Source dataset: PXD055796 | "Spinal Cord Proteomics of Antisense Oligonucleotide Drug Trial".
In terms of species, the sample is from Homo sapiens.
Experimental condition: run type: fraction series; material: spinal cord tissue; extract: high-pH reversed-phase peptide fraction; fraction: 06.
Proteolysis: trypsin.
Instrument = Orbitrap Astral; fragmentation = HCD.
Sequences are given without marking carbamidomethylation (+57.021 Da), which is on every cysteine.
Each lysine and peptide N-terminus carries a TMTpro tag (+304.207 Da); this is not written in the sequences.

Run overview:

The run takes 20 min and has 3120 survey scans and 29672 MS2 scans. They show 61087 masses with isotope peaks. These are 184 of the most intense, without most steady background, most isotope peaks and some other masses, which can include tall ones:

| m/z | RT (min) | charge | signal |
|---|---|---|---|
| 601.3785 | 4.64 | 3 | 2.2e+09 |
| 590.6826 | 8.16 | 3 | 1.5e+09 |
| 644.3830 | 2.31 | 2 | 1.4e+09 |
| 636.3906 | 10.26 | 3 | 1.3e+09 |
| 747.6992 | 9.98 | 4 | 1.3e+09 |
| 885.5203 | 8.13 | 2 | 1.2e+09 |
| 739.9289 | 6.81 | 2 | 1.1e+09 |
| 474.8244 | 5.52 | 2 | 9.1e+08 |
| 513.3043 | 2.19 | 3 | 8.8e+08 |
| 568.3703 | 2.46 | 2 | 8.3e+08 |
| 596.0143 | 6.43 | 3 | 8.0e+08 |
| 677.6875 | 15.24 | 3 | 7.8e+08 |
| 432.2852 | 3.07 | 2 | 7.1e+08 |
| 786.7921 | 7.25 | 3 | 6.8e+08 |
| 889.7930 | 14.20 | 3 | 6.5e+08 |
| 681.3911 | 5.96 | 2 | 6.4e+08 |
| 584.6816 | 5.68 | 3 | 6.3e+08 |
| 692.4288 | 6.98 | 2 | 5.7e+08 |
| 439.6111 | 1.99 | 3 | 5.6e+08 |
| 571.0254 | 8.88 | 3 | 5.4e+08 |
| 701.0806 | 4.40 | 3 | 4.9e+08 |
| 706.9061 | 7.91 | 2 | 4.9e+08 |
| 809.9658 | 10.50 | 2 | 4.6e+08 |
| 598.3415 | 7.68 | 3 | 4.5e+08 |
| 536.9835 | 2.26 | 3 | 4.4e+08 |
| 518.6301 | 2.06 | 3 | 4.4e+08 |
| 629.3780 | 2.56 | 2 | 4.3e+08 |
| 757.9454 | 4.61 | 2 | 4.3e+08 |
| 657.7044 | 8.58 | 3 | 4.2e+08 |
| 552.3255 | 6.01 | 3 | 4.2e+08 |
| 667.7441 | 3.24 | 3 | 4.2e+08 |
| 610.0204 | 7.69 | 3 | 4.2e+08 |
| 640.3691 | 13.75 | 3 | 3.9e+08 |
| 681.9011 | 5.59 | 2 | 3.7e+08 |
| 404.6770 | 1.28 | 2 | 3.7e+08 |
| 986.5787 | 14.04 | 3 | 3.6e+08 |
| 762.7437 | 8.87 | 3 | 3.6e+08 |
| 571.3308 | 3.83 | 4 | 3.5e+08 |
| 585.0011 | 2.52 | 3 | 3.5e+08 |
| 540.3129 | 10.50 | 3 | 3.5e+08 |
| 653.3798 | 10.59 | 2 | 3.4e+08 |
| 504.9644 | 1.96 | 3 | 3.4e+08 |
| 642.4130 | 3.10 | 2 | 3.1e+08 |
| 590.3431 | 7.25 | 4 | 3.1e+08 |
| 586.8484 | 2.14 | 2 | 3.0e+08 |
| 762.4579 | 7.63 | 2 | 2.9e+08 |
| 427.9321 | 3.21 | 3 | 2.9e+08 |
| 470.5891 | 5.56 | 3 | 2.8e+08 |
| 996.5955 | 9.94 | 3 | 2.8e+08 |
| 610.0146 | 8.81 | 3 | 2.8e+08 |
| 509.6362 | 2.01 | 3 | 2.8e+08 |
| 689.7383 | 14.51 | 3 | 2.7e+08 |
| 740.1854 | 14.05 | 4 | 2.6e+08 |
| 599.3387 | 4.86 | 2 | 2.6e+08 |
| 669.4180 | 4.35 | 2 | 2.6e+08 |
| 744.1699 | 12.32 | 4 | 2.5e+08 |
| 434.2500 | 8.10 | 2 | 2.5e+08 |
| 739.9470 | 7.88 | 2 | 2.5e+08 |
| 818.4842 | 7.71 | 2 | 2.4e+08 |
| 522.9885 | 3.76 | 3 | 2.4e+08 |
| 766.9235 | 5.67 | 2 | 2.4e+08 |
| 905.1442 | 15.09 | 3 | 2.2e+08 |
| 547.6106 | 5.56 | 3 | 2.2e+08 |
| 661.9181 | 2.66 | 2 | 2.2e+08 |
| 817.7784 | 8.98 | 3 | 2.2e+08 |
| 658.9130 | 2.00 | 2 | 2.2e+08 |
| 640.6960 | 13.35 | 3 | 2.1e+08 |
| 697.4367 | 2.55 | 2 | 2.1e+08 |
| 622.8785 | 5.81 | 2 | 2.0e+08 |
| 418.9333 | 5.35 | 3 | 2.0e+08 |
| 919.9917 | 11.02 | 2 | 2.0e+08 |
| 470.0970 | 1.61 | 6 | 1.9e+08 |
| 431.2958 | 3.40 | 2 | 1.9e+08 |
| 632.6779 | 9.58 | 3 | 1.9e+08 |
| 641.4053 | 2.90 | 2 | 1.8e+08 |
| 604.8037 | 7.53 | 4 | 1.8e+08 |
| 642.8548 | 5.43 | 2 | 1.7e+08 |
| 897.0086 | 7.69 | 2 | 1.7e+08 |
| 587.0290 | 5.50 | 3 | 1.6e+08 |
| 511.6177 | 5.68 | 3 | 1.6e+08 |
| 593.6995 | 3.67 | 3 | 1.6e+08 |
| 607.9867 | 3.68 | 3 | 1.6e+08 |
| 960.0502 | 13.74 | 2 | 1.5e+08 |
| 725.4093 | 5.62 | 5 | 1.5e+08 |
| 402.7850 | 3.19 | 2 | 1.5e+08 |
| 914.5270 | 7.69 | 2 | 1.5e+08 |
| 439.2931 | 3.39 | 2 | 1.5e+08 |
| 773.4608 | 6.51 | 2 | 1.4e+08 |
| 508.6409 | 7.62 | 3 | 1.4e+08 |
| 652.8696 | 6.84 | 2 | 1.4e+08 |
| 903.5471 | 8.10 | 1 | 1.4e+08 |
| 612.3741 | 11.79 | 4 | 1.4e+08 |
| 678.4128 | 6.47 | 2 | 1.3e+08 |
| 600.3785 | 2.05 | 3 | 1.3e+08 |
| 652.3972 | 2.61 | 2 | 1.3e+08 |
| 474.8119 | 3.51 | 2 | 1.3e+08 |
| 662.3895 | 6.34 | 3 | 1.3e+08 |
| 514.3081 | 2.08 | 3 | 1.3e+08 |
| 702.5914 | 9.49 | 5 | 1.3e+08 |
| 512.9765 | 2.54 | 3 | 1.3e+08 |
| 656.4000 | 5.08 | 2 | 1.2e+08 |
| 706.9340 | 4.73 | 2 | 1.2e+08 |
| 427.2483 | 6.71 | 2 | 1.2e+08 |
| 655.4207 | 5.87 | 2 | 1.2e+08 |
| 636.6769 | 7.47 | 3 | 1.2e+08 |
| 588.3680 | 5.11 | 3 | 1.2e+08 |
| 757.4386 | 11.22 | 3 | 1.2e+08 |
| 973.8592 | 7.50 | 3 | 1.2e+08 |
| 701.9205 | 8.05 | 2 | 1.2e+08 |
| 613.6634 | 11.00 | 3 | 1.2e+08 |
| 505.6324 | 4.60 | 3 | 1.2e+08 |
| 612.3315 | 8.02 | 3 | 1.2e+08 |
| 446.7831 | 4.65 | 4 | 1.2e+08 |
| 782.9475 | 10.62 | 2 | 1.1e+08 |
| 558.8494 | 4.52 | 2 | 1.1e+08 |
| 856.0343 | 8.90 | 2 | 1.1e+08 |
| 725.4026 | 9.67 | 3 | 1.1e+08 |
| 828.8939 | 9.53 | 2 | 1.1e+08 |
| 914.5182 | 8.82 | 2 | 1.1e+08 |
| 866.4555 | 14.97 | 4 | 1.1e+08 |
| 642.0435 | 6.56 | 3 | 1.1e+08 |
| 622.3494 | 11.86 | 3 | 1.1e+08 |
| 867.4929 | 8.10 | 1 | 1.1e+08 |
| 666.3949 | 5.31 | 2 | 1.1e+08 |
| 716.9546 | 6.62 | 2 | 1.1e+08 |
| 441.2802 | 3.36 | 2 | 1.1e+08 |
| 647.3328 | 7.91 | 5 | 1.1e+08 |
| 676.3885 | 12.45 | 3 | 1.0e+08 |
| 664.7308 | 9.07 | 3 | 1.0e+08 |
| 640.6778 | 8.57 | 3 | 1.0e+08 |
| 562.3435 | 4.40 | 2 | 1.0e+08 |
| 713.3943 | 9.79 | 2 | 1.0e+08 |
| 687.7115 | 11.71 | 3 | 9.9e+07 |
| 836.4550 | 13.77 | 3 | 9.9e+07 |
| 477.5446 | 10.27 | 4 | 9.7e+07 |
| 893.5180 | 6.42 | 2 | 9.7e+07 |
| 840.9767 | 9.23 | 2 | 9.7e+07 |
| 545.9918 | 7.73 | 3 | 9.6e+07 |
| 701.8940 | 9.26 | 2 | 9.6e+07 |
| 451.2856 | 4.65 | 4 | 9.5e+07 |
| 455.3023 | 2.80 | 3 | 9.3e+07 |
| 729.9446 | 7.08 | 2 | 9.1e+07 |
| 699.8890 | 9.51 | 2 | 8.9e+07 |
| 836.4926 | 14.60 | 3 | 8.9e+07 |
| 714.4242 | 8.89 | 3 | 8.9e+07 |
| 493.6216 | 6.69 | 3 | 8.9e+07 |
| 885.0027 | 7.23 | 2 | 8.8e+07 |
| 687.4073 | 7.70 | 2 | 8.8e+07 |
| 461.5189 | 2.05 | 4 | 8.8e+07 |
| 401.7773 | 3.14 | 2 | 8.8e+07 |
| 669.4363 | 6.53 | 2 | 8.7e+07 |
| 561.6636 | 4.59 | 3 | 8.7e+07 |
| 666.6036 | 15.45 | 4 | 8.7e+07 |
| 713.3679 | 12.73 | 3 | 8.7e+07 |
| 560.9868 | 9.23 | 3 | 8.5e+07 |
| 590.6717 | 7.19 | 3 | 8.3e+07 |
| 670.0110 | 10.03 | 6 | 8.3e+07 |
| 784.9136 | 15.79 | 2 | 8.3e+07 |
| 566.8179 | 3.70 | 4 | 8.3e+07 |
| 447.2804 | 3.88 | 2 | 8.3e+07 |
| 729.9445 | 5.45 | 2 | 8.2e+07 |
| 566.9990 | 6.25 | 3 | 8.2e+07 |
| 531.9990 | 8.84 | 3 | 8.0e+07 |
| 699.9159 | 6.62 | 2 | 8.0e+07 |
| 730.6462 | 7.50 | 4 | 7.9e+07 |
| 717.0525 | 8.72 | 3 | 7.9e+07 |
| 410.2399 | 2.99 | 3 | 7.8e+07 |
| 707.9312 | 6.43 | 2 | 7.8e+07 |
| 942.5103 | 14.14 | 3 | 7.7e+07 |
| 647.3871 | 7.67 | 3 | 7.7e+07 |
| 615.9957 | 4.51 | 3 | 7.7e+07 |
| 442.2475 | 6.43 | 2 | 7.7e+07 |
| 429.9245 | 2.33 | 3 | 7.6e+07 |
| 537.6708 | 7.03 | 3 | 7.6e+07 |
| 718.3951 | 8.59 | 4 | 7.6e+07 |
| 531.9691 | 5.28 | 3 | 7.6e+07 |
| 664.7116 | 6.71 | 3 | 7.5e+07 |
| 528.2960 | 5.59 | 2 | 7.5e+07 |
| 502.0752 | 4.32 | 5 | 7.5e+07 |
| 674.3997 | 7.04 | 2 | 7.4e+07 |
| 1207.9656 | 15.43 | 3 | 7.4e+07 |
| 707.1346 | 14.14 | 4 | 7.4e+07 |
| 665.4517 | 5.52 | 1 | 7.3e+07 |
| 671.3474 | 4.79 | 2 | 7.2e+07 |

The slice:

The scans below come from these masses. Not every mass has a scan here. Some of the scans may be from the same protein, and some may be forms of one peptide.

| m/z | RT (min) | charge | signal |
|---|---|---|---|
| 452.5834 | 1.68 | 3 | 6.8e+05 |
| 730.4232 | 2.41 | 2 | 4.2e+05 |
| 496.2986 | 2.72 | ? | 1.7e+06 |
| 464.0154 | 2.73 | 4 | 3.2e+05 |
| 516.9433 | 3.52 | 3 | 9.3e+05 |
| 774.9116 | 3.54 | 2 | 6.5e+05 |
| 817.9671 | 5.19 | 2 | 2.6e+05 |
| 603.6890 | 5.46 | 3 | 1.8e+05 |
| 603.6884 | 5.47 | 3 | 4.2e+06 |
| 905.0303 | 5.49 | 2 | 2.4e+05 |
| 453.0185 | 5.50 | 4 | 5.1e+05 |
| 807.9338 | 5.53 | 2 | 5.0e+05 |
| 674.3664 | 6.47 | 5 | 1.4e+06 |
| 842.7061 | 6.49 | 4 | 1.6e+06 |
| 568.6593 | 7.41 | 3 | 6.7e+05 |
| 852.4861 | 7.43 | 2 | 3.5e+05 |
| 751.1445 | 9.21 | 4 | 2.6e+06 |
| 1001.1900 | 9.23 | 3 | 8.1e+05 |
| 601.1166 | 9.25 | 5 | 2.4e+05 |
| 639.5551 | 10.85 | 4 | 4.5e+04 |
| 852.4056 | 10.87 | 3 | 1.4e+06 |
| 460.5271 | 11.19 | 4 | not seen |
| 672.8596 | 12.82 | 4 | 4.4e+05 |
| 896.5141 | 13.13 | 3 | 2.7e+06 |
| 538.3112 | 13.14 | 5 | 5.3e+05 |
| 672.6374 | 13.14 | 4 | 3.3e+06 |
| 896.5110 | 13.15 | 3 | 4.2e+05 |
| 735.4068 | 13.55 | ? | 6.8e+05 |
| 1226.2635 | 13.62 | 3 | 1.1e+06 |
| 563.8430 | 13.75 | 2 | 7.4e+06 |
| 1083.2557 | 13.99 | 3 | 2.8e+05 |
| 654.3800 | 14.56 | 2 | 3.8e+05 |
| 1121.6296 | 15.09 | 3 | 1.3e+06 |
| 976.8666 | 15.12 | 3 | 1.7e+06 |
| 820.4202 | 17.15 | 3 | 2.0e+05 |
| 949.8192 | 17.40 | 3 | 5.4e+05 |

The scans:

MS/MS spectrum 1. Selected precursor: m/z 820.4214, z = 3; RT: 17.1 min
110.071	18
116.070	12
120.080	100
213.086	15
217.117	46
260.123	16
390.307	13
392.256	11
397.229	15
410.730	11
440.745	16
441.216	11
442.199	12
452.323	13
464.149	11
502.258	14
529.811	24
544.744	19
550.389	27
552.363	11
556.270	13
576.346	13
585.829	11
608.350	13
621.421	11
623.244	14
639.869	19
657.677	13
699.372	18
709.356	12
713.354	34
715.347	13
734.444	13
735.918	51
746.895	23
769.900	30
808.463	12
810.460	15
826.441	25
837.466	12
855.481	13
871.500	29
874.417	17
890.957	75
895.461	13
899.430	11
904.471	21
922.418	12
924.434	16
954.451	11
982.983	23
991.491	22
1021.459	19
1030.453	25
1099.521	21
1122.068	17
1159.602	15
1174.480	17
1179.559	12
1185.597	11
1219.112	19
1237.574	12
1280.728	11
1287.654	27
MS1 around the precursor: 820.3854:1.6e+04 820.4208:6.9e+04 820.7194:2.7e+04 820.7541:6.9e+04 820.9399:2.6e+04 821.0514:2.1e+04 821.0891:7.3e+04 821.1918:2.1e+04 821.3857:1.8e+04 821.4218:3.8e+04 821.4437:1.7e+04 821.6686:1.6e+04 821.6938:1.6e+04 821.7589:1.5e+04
Annotation:
217.117 y2
808.463 b4
1159.602 b7
713.354 b9^2
769.900 b10^2
826.441 b11^2
890.957 b12^2
1122.068 b16^2
982.983 b14-H2O^2
390.307 a1
110.071 imm(H)
120.080 imm(F)
Top candidate: LFDQFFGEHLLESDLFPT - tentative
Source protein: Alpha-crystallin B chain (CRYAB, P02511), if the peptide is right

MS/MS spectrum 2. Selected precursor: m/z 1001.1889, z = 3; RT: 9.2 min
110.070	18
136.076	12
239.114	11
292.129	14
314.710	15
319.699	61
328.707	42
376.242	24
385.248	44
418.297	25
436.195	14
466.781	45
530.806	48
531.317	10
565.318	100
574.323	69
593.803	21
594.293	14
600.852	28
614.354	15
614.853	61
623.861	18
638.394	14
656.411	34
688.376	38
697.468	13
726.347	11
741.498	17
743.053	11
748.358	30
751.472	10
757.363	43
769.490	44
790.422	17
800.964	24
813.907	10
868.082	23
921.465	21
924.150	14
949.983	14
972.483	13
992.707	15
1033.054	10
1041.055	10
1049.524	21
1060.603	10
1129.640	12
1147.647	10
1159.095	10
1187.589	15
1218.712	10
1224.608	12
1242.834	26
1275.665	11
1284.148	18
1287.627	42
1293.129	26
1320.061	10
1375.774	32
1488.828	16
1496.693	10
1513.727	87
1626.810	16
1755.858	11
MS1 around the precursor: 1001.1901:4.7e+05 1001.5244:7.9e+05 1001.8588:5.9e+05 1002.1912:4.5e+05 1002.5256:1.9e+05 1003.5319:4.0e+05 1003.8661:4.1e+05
Annotation:
436.195 y3
790.422 y6
921.465 y7
1049.524 y8
593.803 y9^2
1287.627 y10
1513.727 y12
757.363 y12^2
1626.810 y13
813.907 y13^2
1755.858 y14
418.297 b1
656.411 b3
328.707 b3^2
769.490 b4
385.248 b4^2
466.781 b5^2
1060.603 b6
530.806 b6^2
1147.647 b7
574.323 b7^2
623.861 b8^2
1375.774 b9
688.376 b9^2
1488.828 b10
1041.055 b15^2
1496.693 y12-NH3
748.358 y12-H2O^2
638.394 b3-H2O
319.699 b3-H2O^2
751.472 b4-H2O
376.242 b4-H2O^2
1129.640 b7-H2O
565.318 b7-H2O^2
614.853 b8-H2O^2
741.498 a4
239.114 int HT
292.129 int YQ
110.070 imm(H)
136.076 imm(Y)
Top candidate: LHTIYQSVELPETHQMLLQTCR - firm
Source protein: Short-chain specific acyl-CoA dehydrogenase, mitochondrial (ACADS, P16219)

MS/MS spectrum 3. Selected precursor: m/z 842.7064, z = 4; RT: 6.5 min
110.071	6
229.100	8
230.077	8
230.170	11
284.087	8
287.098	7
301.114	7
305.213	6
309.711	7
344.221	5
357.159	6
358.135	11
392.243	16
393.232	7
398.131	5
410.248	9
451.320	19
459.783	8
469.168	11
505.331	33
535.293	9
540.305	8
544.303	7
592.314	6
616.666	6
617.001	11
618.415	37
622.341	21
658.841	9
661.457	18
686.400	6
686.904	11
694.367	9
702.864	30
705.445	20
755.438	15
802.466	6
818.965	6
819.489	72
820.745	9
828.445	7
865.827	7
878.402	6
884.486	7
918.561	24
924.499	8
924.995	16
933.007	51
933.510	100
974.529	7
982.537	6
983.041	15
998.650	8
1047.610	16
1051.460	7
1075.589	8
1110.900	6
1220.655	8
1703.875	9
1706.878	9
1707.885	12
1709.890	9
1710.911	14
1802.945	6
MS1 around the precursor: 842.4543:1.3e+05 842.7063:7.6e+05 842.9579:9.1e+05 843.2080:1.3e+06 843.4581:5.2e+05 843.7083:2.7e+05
Annotation:
451.320 y1
661.457 y3
686.400 y9^2
818.965 y11^2
884.486 y12^2
933.007 y13^2
622.341 y13^3
982.537 y14^2
392.243 b1
505.331 b2
618.415 b3
705.445 b4
819.489 b5
918.561 b6
1047.610 b7
924.499 y13-NH3^2
802.466 b5-NH3
229.100 int PM
230.077 int DN
287.098 int GDN
301.114 int DNA
357.159 int PMQ
358.135 int GDNA
110.071 imm(H)
305.213 intact tag
924.995 y13-NH3^2 isotope
933.510 y13^2 isotope
Top candidate: SLLSNVEGDNAVPMQHNNRPTQPLK - firm
Source protein: Carbonic anhydrase 1 (CA1, P00915)

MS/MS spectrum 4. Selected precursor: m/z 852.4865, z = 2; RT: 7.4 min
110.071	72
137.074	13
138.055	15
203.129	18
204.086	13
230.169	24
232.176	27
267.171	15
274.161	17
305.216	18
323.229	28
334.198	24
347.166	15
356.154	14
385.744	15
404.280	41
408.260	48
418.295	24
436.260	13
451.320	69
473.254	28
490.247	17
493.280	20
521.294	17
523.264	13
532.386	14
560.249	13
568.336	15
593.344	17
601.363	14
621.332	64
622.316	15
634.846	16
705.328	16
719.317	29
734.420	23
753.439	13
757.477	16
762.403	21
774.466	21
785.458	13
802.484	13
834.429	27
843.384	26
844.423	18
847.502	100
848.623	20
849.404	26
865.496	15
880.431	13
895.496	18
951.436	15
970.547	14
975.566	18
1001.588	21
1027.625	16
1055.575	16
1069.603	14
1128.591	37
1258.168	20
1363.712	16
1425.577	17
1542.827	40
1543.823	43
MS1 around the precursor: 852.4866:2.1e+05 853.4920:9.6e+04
Annotation:
451.320 y1
970.547 y5
436.260 b1
493.280 b2
621.332 b3
734.420 b4
847.502 b5
975.566 b6
408.260 a1
593.344 a3
305.216 intact tag
Top candidate: MGQIIQYDK - firm
Source protein: Probable E3 ubiquitin-protein ligase HERC4 (HERC4, Q5GLZ8)

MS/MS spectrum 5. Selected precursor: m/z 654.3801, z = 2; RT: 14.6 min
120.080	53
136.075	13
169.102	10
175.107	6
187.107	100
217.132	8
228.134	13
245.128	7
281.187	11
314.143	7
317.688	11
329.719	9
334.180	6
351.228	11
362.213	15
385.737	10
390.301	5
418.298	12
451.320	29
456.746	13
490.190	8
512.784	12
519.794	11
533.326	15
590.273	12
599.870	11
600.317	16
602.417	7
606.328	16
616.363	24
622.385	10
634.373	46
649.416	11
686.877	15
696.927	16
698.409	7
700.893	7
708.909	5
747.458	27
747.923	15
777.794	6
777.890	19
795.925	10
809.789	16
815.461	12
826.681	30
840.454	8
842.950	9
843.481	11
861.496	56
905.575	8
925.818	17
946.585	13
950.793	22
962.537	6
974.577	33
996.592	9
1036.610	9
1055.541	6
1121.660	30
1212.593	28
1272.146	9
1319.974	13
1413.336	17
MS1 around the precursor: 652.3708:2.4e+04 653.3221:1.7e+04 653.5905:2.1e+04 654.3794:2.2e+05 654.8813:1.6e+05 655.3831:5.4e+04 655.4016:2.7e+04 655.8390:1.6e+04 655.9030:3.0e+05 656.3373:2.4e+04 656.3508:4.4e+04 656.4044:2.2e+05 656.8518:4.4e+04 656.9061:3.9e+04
Annotation:
187.107 y2
334.180 y3
418.298 b1
533.326 b2
634.373 b3
747.458 b4
861.496 b5
974.577 b6
1121.660 b7
616.363 b3-H2O
843.481 b5-H2O
390.301 a1
946.585 a6
217.132 int FP-CO
228.134 int IN
245.128 int FP
120.080 imm(F)
Top candidate: IDTINLFPA - firm
Source protein: Ceruloplasmin (CP, P00450)

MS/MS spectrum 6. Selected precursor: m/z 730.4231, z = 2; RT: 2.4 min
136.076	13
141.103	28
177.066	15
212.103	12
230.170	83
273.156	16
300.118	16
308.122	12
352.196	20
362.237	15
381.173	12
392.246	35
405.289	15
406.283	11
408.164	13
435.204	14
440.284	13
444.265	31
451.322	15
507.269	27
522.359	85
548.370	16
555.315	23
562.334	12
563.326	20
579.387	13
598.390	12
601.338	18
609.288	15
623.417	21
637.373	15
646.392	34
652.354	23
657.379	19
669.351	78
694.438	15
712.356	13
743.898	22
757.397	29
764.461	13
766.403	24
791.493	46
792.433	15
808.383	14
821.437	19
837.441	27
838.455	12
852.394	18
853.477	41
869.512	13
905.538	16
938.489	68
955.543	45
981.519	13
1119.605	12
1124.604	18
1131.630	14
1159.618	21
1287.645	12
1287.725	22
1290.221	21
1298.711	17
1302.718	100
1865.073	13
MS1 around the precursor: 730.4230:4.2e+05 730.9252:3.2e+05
Annotation:
451.322 y1
522.359 y2
694.438 y4
791.493 y5
905.538 y6
392.246 b1
669.351 b3
766.403 b4
837.441 b5
938.489 b6
444.265 y6-H2O^2
136.076 imm(Y)
Top candidate: SYNPATAK - firm
Source protein: Carbonic anhydrase 1 (CA1, P00915)

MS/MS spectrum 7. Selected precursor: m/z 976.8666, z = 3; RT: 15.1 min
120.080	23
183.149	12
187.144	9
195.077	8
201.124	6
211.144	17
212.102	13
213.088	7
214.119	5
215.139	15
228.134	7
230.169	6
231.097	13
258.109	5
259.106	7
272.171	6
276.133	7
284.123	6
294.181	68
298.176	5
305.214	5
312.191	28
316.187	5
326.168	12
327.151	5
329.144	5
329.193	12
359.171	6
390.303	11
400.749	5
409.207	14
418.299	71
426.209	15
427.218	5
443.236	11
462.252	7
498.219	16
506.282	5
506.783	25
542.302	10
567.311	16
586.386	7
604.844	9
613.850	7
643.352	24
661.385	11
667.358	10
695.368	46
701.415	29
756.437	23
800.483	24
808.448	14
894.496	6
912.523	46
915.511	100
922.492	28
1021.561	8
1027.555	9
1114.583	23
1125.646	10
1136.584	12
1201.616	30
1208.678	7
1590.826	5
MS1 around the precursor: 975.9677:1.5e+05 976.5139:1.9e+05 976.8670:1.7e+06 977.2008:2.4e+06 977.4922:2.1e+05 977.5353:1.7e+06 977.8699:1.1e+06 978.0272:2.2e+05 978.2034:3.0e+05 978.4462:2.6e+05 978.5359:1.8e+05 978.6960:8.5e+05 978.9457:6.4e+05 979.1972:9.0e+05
Annotation:
272.171 y2
329.193 y3
443.236 y4
542.302 y5
643.352 y6
756.437 y7
912.523 y9
1027.555 y10
1114.583 y11
1201.616 y12
418.299 b1
586.386 b3
701.415 b4
800.483 b5
915.511 b6
1125.646 b8
426.209 y4-NH3
1208.678 b9-H2O
390.303 a1
183.149 int PL-CO
187.144 int LT-CO
201.124 int SL
211.144 int PL
213.088 int DP
214.119 int VN
215.139 int LT
284.123 int PAD
294.181 int PLT-H2O
298.176 int TIT-H2O
312.191 int PLT
316.187 int TIT
427.218 int DPLT
498.219 int PADVD
305.214 intact tag
Top candidate: IPADVDPLTITSSLSSDGVLTVNGPR - firm
Source protein: Alpha-crystallin B chain (CRYAB, P02511)

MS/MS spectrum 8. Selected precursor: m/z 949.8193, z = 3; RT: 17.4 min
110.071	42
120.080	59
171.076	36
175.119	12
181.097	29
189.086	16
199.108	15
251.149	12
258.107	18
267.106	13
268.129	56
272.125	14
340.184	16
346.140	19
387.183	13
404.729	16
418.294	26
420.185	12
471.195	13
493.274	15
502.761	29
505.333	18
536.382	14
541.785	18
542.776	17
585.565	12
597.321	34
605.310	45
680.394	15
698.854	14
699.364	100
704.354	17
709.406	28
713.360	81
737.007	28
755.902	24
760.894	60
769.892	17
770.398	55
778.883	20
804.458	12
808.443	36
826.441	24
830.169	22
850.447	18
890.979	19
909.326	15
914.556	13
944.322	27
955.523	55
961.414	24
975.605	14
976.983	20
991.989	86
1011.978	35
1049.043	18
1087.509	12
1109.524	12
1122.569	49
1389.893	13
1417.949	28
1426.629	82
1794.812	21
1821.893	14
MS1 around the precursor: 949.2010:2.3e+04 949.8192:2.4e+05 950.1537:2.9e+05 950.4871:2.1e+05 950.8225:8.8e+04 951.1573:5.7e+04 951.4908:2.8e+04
Annotation:
605.310 y6
418.294 b1
680.394 b3
808.443 b4
955.523 b5
713.360 b9^2
769.892 b10^2
826.441 b11^2
890.979 b12^2
991.989 b14^2
704.354 b9-H2O^2
760.894 b10-H2O^2
387.183 int PTST
471.195 int FGEH
493.274 int EHLL
110.071 imm(H)
120.080 imm(F)
Top candidate: LFDQFFGEHLLESDLFPTSTSL - good
Source protein: Alpha-crystallin B chain (CRYAB, P02511)

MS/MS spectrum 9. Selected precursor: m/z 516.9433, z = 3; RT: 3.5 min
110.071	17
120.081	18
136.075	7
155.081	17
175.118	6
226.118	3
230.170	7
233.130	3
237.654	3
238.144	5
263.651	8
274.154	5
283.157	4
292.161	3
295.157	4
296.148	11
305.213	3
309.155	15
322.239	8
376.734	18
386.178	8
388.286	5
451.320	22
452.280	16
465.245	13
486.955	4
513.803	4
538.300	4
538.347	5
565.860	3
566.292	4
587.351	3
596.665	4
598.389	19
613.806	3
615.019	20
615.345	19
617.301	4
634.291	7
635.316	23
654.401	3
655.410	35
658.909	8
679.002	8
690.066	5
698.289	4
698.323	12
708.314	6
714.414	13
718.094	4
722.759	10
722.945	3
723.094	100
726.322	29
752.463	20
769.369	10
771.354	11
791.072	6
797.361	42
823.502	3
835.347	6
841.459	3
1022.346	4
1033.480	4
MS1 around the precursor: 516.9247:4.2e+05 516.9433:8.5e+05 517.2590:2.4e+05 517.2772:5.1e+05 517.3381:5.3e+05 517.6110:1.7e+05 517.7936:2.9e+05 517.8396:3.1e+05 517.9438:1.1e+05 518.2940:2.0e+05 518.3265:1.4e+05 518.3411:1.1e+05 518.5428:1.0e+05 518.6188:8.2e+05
Annotation:
451.320 y1
598.389 y2
655.410 y3
752.463 y4
376.734 y4^2
823.502 y5
465.245 b1
566.292 b2
726.322 b3
797.361 b4
708.314 b3-H2O
538.300 a2
698.323 a3
769.369 a4
226.118 int APG
120.081 imm(F)
305.213 intact tag
Top candidate: CTCAPGFK - firm
Source protein: Multiple epidermal growth factor-like domains protein 10 (MEGF10, Q96KG7)

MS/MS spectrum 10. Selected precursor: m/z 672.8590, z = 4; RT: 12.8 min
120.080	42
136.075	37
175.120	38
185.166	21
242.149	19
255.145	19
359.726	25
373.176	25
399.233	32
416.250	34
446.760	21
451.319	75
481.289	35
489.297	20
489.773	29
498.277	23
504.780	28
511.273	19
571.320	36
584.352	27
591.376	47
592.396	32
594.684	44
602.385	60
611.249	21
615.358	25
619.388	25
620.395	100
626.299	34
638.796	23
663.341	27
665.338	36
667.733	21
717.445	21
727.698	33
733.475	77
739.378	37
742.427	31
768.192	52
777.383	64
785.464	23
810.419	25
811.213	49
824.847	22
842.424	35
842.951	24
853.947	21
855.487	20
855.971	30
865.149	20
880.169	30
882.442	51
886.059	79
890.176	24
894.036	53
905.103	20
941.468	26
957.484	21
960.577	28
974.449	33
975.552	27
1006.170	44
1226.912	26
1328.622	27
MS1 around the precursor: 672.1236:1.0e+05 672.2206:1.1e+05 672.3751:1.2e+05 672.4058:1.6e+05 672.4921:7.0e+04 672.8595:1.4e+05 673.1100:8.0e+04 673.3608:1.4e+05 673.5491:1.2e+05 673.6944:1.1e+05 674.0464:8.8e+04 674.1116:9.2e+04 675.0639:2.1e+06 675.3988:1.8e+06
Annotation:
175.120 y1
511.273 y4
626.299 y5
739.378 y6
810.419 y7
941.468 y8
1328.622 y11
620.395 b3
733.475 b4
489.297 b2-H2O
602.385 b3-H2O
592.396 a3
Top candidate: TTLLQTDAVLQMQMAIDQAHR - good
Source protein: Probable E3 ubiquitin-protein ligase HERC4 (HERC4, Q5GLZ8)

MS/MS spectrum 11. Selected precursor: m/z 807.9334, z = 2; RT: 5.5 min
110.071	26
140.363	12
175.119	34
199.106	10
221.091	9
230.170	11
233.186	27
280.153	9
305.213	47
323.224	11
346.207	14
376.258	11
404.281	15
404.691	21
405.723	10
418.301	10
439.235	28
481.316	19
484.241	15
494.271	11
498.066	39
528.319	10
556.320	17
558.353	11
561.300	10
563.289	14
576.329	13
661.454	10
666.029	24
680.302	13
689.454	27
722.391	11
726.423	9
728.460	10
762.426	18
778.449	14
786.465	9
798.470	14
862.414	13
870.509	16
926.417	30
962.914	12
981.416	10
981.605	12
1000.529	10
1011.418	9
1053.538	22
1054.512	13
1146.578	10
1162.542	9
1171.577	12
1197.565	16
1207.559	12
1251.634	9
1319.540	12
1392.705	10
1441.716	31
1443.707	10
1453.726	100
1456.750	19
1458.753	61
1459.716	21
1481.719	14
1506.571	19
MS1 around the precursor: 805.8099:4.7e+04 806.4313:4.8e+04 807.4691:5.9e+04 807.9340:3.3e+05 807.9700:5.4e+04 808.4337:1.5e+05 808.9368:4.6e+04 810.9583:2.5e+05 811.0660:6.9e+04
Annotation:
175.119 y1
494.271 y4
926.417 y8
1197.565 y11
418.301 b1
689.454 b4
563.289 y5-H2O
558.353 b3-H2O
728.460 b5-H2O
661.454 a4
305.213 intact tag
Top candidate: LSALGCQSGYVR - good
Source protein: KICSTOR complex protein kaptin (KPTN, Q9Y664)

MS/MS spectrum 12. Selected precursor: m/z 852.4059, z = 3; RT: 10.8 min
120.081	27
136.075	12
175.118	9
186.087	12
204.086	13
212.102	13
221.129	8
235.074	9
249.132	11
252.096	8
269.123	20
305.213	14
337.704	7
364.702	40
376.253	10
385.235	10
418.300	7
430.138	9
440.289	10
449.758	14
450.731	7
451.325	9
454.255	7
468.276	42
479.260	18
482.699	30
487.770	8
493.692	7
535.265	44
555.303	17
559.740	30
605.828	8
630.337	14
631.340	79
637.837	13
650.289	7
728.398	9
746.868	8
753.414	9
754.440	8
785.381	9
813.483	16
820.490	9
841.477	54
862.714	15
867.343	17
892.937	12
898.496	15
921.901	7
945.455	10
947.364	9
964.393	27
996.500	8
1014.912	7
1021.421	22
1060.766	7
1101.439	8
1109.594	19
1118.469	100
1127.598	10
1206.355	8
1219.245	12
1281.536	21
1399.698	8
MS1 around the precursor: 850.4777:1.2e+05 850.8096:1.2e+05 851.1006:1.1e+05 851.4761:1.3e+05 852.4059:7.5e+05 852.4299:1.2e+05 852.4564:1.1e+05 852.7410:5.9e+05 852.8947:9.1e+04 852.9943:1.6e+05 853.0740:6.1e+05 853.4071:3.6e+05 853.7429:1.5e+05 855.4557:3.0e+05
Annotation:
175.118 y1
535.265 y4
650.289 y5
867.343 y7
964.393 y8
482.699 y8^2
1021.421 y9
1118.469 y10
559.740 y10^2
1281.536 y11
468.276 b1
631.340 b2
728.398 b3
841.477 b4
898.496 b5
1127.598 b7
947.364 y8-NH3
1101.439 y10-NH3
1109.594 b7-H2O
813.483 a4
186.087 int GQ
212.102 int GPG
430.138 int PGCD
120.081 imm(F)
136.075 imm(Y)
305.213 intact tag
Top candidate: YYPLGQTFYPGPGCDSLCR - firm
Source protein: IgGFc-binding protein (FCGBP, Q9Y6R7)

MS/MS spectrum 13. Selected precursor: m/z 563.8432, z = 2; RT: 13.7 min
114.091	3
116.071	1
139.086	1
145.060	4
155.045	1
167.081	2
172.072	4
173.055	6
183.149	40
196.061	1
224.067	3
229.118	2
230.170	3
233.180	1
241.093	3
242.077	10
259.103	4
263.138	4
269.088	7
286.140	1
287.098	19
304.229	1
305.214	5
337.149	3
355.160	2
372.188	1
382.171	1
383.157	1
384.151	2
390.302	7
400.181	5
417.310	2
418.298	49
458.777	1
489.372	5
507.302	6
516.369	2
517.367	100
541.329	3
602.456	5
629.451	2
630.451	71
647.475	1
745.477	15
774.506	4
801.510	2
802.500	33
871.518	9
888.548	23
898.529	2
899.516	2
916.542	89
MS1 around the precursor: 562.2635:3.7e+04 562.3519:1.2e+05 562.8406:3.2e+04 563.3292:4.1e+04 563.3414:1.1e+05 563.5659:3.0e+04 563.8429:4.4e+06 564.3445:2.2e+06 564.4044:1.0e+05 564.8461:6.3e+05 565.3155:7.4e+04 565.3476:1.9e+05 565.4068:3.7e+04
Annotation: none made
Top candidate: no reliable match

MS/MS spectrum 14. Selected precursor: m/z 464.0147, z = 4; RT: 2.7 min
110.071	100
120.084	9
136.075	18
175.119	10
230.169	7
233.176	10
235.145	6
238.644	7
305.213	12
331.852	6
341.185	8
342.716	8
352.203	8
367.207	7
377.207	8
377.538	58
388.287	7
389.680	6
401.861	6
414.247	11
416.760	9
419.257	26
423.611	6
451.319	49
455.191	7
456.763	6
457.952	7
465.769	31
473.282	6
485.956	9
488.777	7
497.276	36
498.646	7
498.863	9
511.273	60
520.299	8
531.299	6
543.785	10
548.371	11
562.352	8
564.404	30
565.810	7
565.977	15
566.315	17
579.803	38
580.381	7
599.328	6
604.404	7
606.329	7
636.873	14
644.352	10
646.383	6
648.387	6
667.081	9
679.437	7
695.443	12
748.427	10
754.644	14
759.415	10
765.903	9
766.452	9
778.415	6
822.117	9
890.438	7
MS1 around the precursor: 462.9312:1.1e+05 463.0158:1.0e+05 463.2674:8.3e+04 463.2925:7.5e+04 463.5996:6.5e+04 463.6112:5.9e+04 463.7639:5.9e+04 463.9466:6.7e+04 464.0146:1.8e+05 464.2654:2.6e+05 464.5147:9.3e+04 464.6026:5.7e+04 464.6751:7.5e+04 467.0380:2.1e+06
Annotation:
451.319 y1
564.404 y2
695.443 y3
748.427 b4
511.273 b6^2
579.803 b7^2
110.071 imm(H)
305.213 intact tag
Top candidate: REASICHMLK - fair
Source protein: Peripheral plasma membrane protein CASK (CASK, O14936), if the peptide is right

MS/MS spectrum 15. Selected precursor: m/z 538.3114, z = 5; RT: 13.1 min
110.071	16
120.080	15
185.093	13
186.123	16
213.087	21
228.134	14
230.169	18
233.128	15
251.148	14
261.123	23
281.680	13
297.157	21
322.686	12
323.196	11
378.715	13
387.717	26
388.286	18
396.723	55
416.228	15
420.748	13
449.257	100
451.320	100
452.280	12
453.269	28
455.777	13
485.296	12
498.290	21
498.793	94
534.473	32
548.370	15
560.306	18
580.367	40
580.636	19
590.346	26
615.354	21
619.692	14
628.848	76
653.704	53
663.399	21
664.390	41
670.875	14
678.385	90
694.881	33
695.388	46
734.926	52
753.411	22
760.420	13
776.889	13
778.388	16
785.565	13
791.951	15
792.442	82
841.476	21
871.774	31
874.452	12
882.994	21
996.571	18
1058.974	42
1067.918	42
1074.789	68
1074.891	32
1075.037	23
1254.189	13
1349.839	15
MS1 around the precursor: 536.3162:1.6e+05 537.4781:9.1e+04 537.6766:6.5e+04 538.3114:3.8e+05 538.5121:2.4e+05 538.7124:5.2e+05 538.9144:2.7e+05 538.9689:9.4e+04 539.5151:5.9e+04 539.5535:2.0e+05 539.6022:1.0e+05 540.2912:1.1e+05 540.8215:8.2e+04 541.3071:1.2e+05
Annotation:
451.320 y1
580.367 y2
695.388 y3
792.442 y4
396.723 y4^2
453.269 y5^2
590.346 b3
420.748 b5^2
449.257 b6^2
996.571 b7
498.793 b7^2
628.848 b9^2
678.385 b10^2
734.926 b11^2
791.951 b12^2
841.476 b13^2
281.680 y2-H2O^2
387.717 y4-H2O^2
882.994 b14-H2O^2
185.093 int PD-CO
213.087 int PD
228.134 int IN
233.128 int PY-CO
251.148 int IH
261.123 int PY
110.071 imm(H)
Top candidate: GIDIHGVPYVINVTLPDEK - firm
Source protein: ATP-dependent RNA helicase DDX1 (DDX1, Q92499)

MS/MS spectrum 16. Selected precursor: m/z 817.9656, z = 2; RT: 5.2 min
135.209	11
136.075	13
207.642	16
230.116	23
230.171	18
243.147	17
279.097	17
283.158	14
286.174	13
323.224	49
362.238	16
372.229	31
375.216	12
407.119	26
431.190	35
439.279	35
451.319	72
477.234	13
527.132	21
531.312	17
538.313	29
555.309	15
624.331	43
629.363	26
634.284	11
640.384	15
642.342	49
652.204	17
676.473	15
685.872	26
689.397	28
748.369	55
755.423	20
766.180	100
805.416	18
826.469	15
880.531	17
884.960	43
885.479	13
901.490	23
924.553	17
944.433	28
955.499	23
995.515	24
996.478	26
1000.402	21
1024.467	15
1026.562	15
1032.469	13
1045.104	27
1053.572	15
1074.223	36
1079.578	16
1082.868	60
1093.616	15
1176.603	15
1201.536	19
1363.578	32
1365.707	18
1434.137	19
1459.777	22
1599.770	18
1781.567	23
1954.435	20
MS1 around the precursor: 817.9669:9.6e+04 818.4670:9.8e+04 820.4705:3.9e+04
Annotation:
451.319 y1
555.309 b2
642.342 b3
755.423 b4
826.469 b5
955.499 b6
624.331 b3-H2O
1079.578 b8-H2O
136.075 imm(Y)
Top candidate: YSSLAEAASK - firm
Source protein: Carbonic anhydrase 1 (CA1, P00915)

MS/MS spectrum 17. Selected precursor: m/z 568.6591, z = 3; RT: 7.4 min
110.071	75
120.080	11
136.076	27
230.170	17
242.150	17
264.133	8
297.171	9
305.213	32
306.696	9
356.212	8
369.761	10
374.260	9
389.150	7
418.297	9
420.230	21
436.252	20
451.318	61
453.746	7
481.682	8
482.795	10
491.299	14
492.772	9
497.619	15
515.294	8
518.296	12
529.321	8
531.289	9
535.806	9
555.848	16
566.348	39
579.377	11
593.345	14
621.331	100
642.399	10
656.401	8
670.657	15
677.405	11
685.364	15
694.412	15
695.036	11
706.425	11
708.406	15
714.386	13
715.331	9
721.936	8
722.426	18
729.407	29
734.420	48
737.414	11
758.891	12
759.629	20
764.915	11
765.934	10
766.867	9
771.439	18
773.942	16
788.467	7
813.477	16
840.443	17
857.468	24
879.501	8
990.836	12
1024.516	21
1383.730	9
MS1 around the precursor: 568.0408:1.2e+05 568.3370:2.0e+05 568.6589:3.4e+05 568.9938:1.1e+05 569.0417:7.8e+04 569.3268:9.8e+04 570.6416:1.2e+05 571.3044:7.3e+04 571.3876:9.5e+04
Same neutral mass as scan 4, at another charge and at about the same time. Shared peaks include scan 4's b1, b3, b4 and y1.
Annotation:
451.318 y1
566.348 y2
729.407 y3
857.468 y4
436.252 b1
621.331 b3
734.420 b4
840.443 y4-NH3
420.230 y4-H2O^2
706.425 a4
518.296 int IIQY
136.076 imm(Y)
305.213 intact tag
Top candidate: MGQIIQYDK - firm
Source protein: Probable E3 ubiquitin-protein ligase HERC4 (HERC4, Q5GLZ8)

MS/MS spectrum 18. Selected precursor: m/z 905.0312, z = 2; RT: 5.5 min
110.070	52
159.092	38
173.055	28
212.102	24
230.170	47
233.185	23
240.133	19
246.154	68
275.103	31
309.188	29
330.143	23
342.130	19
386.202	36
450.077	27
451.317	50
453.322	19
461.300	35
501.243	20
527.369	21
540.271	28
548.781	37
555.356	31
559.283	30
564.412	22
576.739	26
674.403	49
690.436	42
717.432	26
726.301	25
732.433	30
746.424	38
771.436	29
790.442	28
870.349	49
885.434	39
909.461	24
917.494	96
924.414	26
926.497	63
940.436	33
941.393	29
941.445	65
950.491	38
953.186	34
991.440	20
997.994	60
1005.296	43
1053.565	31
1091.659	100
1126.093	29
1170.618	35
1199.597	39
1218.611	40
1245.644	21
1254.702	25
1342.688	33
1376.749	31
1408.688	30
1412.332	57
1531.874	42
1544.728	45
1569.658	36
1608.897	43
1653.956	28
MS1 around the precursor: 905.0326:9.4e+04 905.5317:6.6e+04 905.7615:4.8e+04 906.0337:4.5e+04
Annotation:
451.317 y1
564.412 y2
1091.659 y7
1254.702 y8
555.356 b2
1245.644 b8
527.369 a2
690.436 a3
110.070 imm(H)
Top candidate: LHYNEGLNIK - good
Source protein: Protein phosphatase inhibitor 2 family member B (PPP1R2B, Q6NXS1) (or a close relative)

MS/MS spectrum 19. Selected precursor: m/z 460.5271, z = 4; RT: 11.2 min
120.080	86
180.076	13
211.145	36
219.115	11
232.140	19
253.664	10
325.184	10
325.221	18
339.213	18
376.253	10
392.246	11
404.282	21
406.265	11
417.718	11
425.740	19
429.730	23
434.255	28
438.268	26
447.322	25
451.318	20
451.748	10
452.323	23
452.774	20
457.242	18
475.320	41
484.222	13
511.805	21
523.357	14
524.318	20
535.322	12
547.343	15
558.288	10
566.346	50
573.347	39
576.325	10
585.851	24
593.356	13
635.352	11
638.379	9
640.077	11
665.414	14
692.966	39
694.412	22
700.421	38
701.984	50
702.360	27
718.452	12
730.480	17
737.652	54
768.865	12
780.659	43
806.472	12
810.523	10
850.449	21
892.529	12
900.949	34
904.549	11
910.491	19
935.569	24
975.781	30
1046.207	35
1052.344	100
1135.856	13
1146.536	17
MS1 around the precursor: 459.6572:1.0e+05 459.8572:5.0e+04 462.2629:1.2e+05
Annotation:
451.318 y1
566.346 y2
665.414 y3
573.347 y8^2
434.255 b1
547.343 b2
694.412 b3
904.549 b5
638.379 y9-NH3^2
406.265 a1
120.080 imm(F)
Top candidate: ELFPIAAQVDK - firm
Source protein: Short-chain specific acyl-CoA dehydrogenase, mitochondrial (ACADS, P16219)

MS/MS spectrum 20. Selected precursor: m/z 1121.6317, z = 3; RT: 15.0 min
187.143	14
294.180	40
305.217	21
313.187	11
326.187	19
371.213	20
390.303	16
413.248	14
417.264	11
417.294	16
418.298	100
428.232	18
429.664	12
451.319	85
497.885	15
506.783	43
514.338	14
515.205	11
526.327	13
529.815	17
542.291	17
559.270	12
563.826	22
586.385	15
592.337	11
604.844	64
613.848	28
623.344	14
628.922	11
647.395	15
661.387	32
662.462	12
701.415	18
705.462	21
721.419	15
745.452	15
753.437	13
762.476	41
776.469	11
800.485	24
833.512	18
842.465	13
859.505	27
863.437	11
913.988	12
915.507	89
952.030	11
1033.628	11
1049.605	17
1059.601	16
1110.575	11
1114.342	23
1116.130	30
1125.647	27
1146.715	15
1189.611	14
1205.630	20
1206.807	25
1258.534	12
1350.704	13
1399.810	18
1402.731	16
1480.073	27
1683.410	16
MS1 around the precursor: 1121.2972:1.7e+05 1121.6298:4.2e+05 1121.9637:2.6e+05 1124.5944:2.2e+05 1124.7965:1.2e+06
Annotation:
451.319 y1
418.298 b1
586.385 b3
701.415 b4
800.485 b5
915.507 b6
1125.647 b8
1059.601 y7-NH3
529.815 y7-H2O^2
390.303 a1
Top candidate: IPADVDPLTITSSLSSDGVLTVN[Deamidated]GPRK with an M+1 precursor - fair; IPADVDPLTITSSLSSDGVLTVNGPRK with an M+2 precursor - speculative
Either deamidation, or the instrument picked a heavier isotope.
Source protein: Alpha-crystallin B chain (CRYAB, P02511)

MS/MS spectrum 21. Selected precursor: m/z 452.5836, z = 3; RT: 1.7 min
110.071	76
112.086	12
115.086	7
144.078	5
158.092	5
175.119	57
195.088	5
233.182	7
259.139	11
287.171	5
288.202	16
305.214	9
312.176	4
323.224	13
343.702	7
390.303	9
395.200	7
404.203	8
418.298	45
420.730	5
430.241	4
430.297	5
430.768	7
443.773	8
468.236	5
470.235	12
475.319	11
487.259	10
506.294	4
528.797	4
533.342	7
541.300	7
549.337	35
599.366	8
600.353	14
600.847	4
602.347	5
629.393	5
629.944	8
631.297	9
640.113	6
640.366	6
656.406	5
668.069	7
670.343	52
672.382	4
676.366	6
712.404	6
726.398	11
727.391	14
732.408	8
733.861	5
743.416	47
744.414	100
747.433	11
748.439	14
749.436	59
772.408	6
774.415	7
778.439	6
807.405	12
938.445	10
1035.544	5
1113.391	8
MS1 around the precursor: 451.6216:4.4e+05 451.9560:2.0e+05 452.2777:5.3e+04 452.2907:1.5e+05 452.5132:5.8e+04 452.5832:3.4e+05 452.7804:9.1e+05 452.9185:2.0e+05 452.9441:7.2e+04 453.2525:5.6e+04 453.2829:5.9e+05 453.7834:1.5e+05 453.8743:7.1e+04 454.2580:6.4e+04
Annotation:
175.119 y1
312.176 y2
670.343 y6
807.405 y7
404.203 y7^2
938.445 y8
418.298 b1
549.337 b2
343.702 b3^2
743.416 b4
158.092 y1-NH3
390.303 a1
195.088 int HG
110.071 imm(H)
112.086 imm(R-NH3)
305.214 intact tag
Top candidate: IMHGGMIHR - firm
Source protein: Peripheral plasma membrane protein CASK (CASK, O14936)

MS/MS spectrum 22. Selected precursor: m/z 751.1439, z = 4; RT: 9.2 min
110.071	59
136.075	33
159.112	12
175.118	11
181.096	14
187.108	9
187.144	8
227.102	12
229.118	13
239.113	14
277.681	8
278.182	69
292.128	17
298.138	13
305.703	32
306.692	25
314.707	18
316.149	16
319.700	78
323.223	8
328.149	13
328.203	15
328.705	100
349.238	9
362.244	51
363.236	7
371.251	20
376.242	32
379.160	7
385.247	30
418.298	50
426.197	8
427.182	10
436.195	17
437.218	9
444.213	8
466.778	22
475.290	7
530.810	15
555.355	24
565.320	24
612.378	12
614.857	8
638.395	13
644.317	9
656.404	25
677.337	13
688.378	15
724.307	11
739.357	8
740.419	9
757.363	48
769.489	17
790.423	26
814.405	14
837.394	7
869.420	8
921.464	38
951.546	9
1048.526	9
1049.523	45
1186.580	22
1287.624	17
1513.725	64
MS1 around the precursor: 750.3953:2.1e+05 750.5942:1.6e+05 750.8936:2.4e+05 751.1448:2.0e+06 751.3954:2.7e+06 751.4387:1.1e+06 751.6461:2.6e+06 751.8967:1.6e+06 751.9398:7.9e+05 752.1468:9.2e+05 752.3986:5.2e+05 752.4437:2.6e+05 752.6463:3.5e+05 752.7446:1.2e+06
The same neutral mass as scan 2, in a different charge state and at about the same time. Recurring here: scan 2's b9^2, y3, y6, y7, y8, y10, y12 and y12^2.
Annotation:
175.118 y1
436.195 y3
677.337 y5
790.423 y6
921.464 y7
1049.523 y8
1186.580 y9
1287.624 y10
644.317 y10^2
1513.725 y12
757.363 y12^2
418.298 b1
555.355 b2
278.182 b2^2
656.404 b3
328.705 b3^2
769.489 b4
385.247 b4^2
466.778 b5^2
530.810 b6^2
688.378 b9^2
869.420 y14-H2O^2
638.395 b3-H2O
319.700 b3-H2O^2
376.242 b4-H2O^2
565.320 b7-H2O^2
614.857 b8-H2O^2
159.112 int SV-CO
187.108 int SV
227.102 int PE
229.118 int VE
239.113 int HT
292.128 int YQ
298.138 int SVE-H2O
316.149 int SVE
328.149 int PET
379.160 int YQS
724.307 int PETHQM
110.071 imm(H)
136.075 imm(Y)
Top candidate: LHTIYQSVELPETHQMLLQTCR - firm
Source protein: Short-chain specific acyl-CoA dehydrogenase, mitochondrial (ACADS, P16219)

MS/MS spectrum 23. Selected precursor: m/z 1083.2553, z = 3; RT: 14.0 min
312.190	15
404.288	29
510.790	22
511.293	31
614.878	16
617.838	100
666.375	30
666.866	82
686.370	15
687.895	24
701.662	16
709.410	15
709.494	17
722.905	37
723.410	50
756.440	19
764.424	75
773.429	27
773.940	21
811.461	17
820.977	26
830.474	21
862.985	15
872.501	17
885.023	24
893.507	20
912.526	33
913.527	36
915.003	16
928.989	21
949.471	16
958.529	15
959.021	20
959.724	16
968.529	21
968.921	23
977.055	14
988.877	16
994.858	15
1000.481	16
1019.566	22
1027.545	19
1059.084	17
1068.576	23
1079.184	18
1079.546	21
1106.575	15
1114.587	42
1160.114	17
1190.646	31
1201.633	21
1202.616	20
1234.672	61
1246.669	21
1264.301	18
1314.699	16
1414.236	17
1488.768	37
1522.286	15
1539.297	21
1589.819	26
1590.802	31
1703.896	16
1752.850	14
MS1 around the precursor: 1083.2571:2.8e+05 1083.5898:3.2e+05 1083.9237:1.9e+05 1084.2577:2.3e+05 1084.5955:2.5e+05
Relative to scan 7, this peptide measures about 319.17 Da heavier. The peaks in common include scan 7's y7, y9, y10, y11 and y12. Moved by the same mass: that scan's b6 to 1234.672 (b8 here).
Annotation:
756.440 y7
912.526 y9
1027.545 y10
1114.587 y11
1201.633 y12
1314.699 y13
1488.768 y15
1589.819 y16
959.021 y19^2
510.790 b6^2
1234.672 b8
617.838 b8^2
666.375 b9^2
722.905 b10^2
773.429 b11^2
1246.669 b21^2
764.424 b11-H2O^2
820.977 b12-H2O^2
915.003 b14-H2O^2
958.529 b15-H2O^2
1059.084 b17-NH3^2
1160.114 b19-NH3^2
312.190 int PLT
723.410 b10^2 isotope
913.527 y9 isotope
Top candidate: YRIPADVDPLTITSSLSSDGVLTVNGPR - good
Source protein: Alpha-crystallin B chain (CRYAB, P02511)

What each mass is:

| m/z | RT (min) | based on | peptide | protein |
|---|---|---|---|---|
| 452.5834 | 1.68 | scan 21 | IMHGGMIHR | CASK |
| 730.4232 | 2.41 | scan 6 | SYNPATAK | CA1 |
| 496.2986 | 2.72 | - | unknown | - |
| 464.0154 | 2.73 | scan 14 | REASICHMLK (uncertain) | CASK, if the peptide is right |
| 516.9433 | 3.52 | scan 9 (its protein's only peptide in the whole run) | CTCAPGFK | MEGF10 (rests on one peptide) |
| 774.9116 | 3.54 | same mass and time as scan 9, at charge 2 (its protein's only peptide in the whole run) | CTCAPGFK | MEGF10 (rests on one peptide) |
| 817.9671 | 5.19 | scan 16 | YSSLAEAASK | CA1 |
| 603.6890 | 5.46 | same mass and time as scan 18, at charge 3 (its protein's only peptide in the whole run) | LHYNEGLNIK | PPP1R2B (or a close relative) (rests on one peptide) |
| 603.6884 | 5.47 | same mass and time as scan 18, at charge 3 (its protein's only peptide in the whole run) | LHYNEGLNIK | PPP1R2B (or a close relative) (rests on one peptide) |
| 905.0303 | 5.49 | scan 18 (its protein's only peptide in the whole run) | LHYNEGLNIK | PPP1R2B (or a close relative) (rests on one peptide) |
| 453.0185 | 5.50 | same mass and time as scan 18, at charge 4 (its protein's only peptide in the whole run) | LHYNEGLNIK | PPP1R2B (or a close relative) (rests on one peptide) |
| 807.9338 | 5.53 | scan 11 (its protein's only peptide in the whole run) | LSALGCQSGYVR | KPTN (rests on one peptide) |
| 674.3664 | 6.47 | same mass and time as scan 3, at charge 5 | SLLSNVEGDNAVPMQHNNRPTQPLK | CA1 |
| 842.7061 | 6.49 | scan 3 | SLLSNVEGDNAVPMQHNNRPTQPLK | CA1 |
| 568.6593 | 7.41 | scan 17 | MGQIIQYDK | HERC4 |
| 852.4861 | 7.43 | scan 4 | MGQIIQYDK | HERC4 |
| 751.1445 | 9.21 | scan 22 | LHTIYQSVELPETHQMLLQTCR | ACADS |
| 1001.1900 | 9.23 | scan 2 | LHTIYQSVELPETHQMLLQTCR | ACADS |
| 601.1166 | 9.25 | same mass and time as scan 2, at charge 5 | LHTIYQSVELPETHQMLLQTCR | ACADS |
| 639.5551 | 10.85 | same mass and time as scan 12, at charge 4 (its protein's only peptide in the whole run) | YYPLGQTFYPGPGCDSLCR | FCGBP (rests on one peptide) |
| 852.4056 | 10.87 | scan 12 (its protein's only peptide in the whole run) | YYPLGQTFYPGPGCDSLCR | FCGBP (rests on one peptide) |
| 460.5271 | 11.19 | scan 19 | ELFPIAAQVDK | ACADS |
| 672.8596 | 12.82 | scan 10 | TTLLQTDAVLQMQMAIDQAHR | HERC4 |
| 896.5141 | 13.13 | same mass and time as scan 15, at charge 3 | GIDIHGVPYVINVTLPDEK | DDX1 |
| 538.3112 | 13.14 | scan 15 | GIDIHGVPYVINVTLPDEK | DDX1 |
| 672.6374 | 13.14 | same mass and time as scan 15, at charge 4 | GIDIHGVPYVINVTLPDEK | DDX1 |
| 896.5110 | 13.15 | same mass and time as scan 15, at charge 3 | GIDIHGVPYVINVTLPDEK | DDX1 |
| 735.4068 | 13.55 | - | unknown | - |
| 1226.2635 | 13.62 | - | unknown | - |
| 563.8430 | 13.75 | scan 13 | unknown | - |
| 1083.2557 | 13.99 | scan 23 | YRIPADVDPLTITSSLSSDGVLTVNGPR | CRYAB |
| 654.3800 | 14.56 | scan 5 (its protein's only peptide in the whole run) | IDTINLFPA | CP (rests on one peptide) |
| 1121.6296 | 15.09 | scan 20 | IPADVDPLTITSSLSSDGVLTVN[Deamidated]GPRK with an M+1 precursor (uncertain) | CRYAB |
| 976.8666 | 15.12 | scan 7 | IPADVDPLTITSSLSSDGVLTVNGPR | CRYAB |
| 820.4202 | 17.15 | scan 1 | LFDQFFGEHLLESDLFPT (only a guess) | CRYAB, if the peptide is right |
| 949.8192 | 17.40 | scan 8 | LFDQFFGEHLLESDLFPTSTSL | CRYAB |

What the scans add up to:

- Scans 2, 19 and 22: 2 peptides of Short-chain specific acyl-CoA dehydrogenase, mitochondrial (ACADS, P16219). These scans cover residues 25-46 and 52-62 of its 412 residues.
- Scans 3, 6 and 16: 3 peptides of Carbonic anhydrase 1 (CA1, P00915). These scans cover residues 51-58, 129-138 and 229-253 of its 261 residues.
- Scans 4, 10 and 17: 2 peptides of Probable E3 ubiquitin-protein ligase HERC4 (HERC4, Q5GLZ8). These scans cover residues 607-615 and 671-691 of its 1057 residues.
- Scans 7, 8, 20 and 23: 4 peptides of Alpha-crystallin B chain (CRYAB, P02511). These scans cover residues 23-44 and 122-150 of its 175 residues. Scan 1 may belong here too.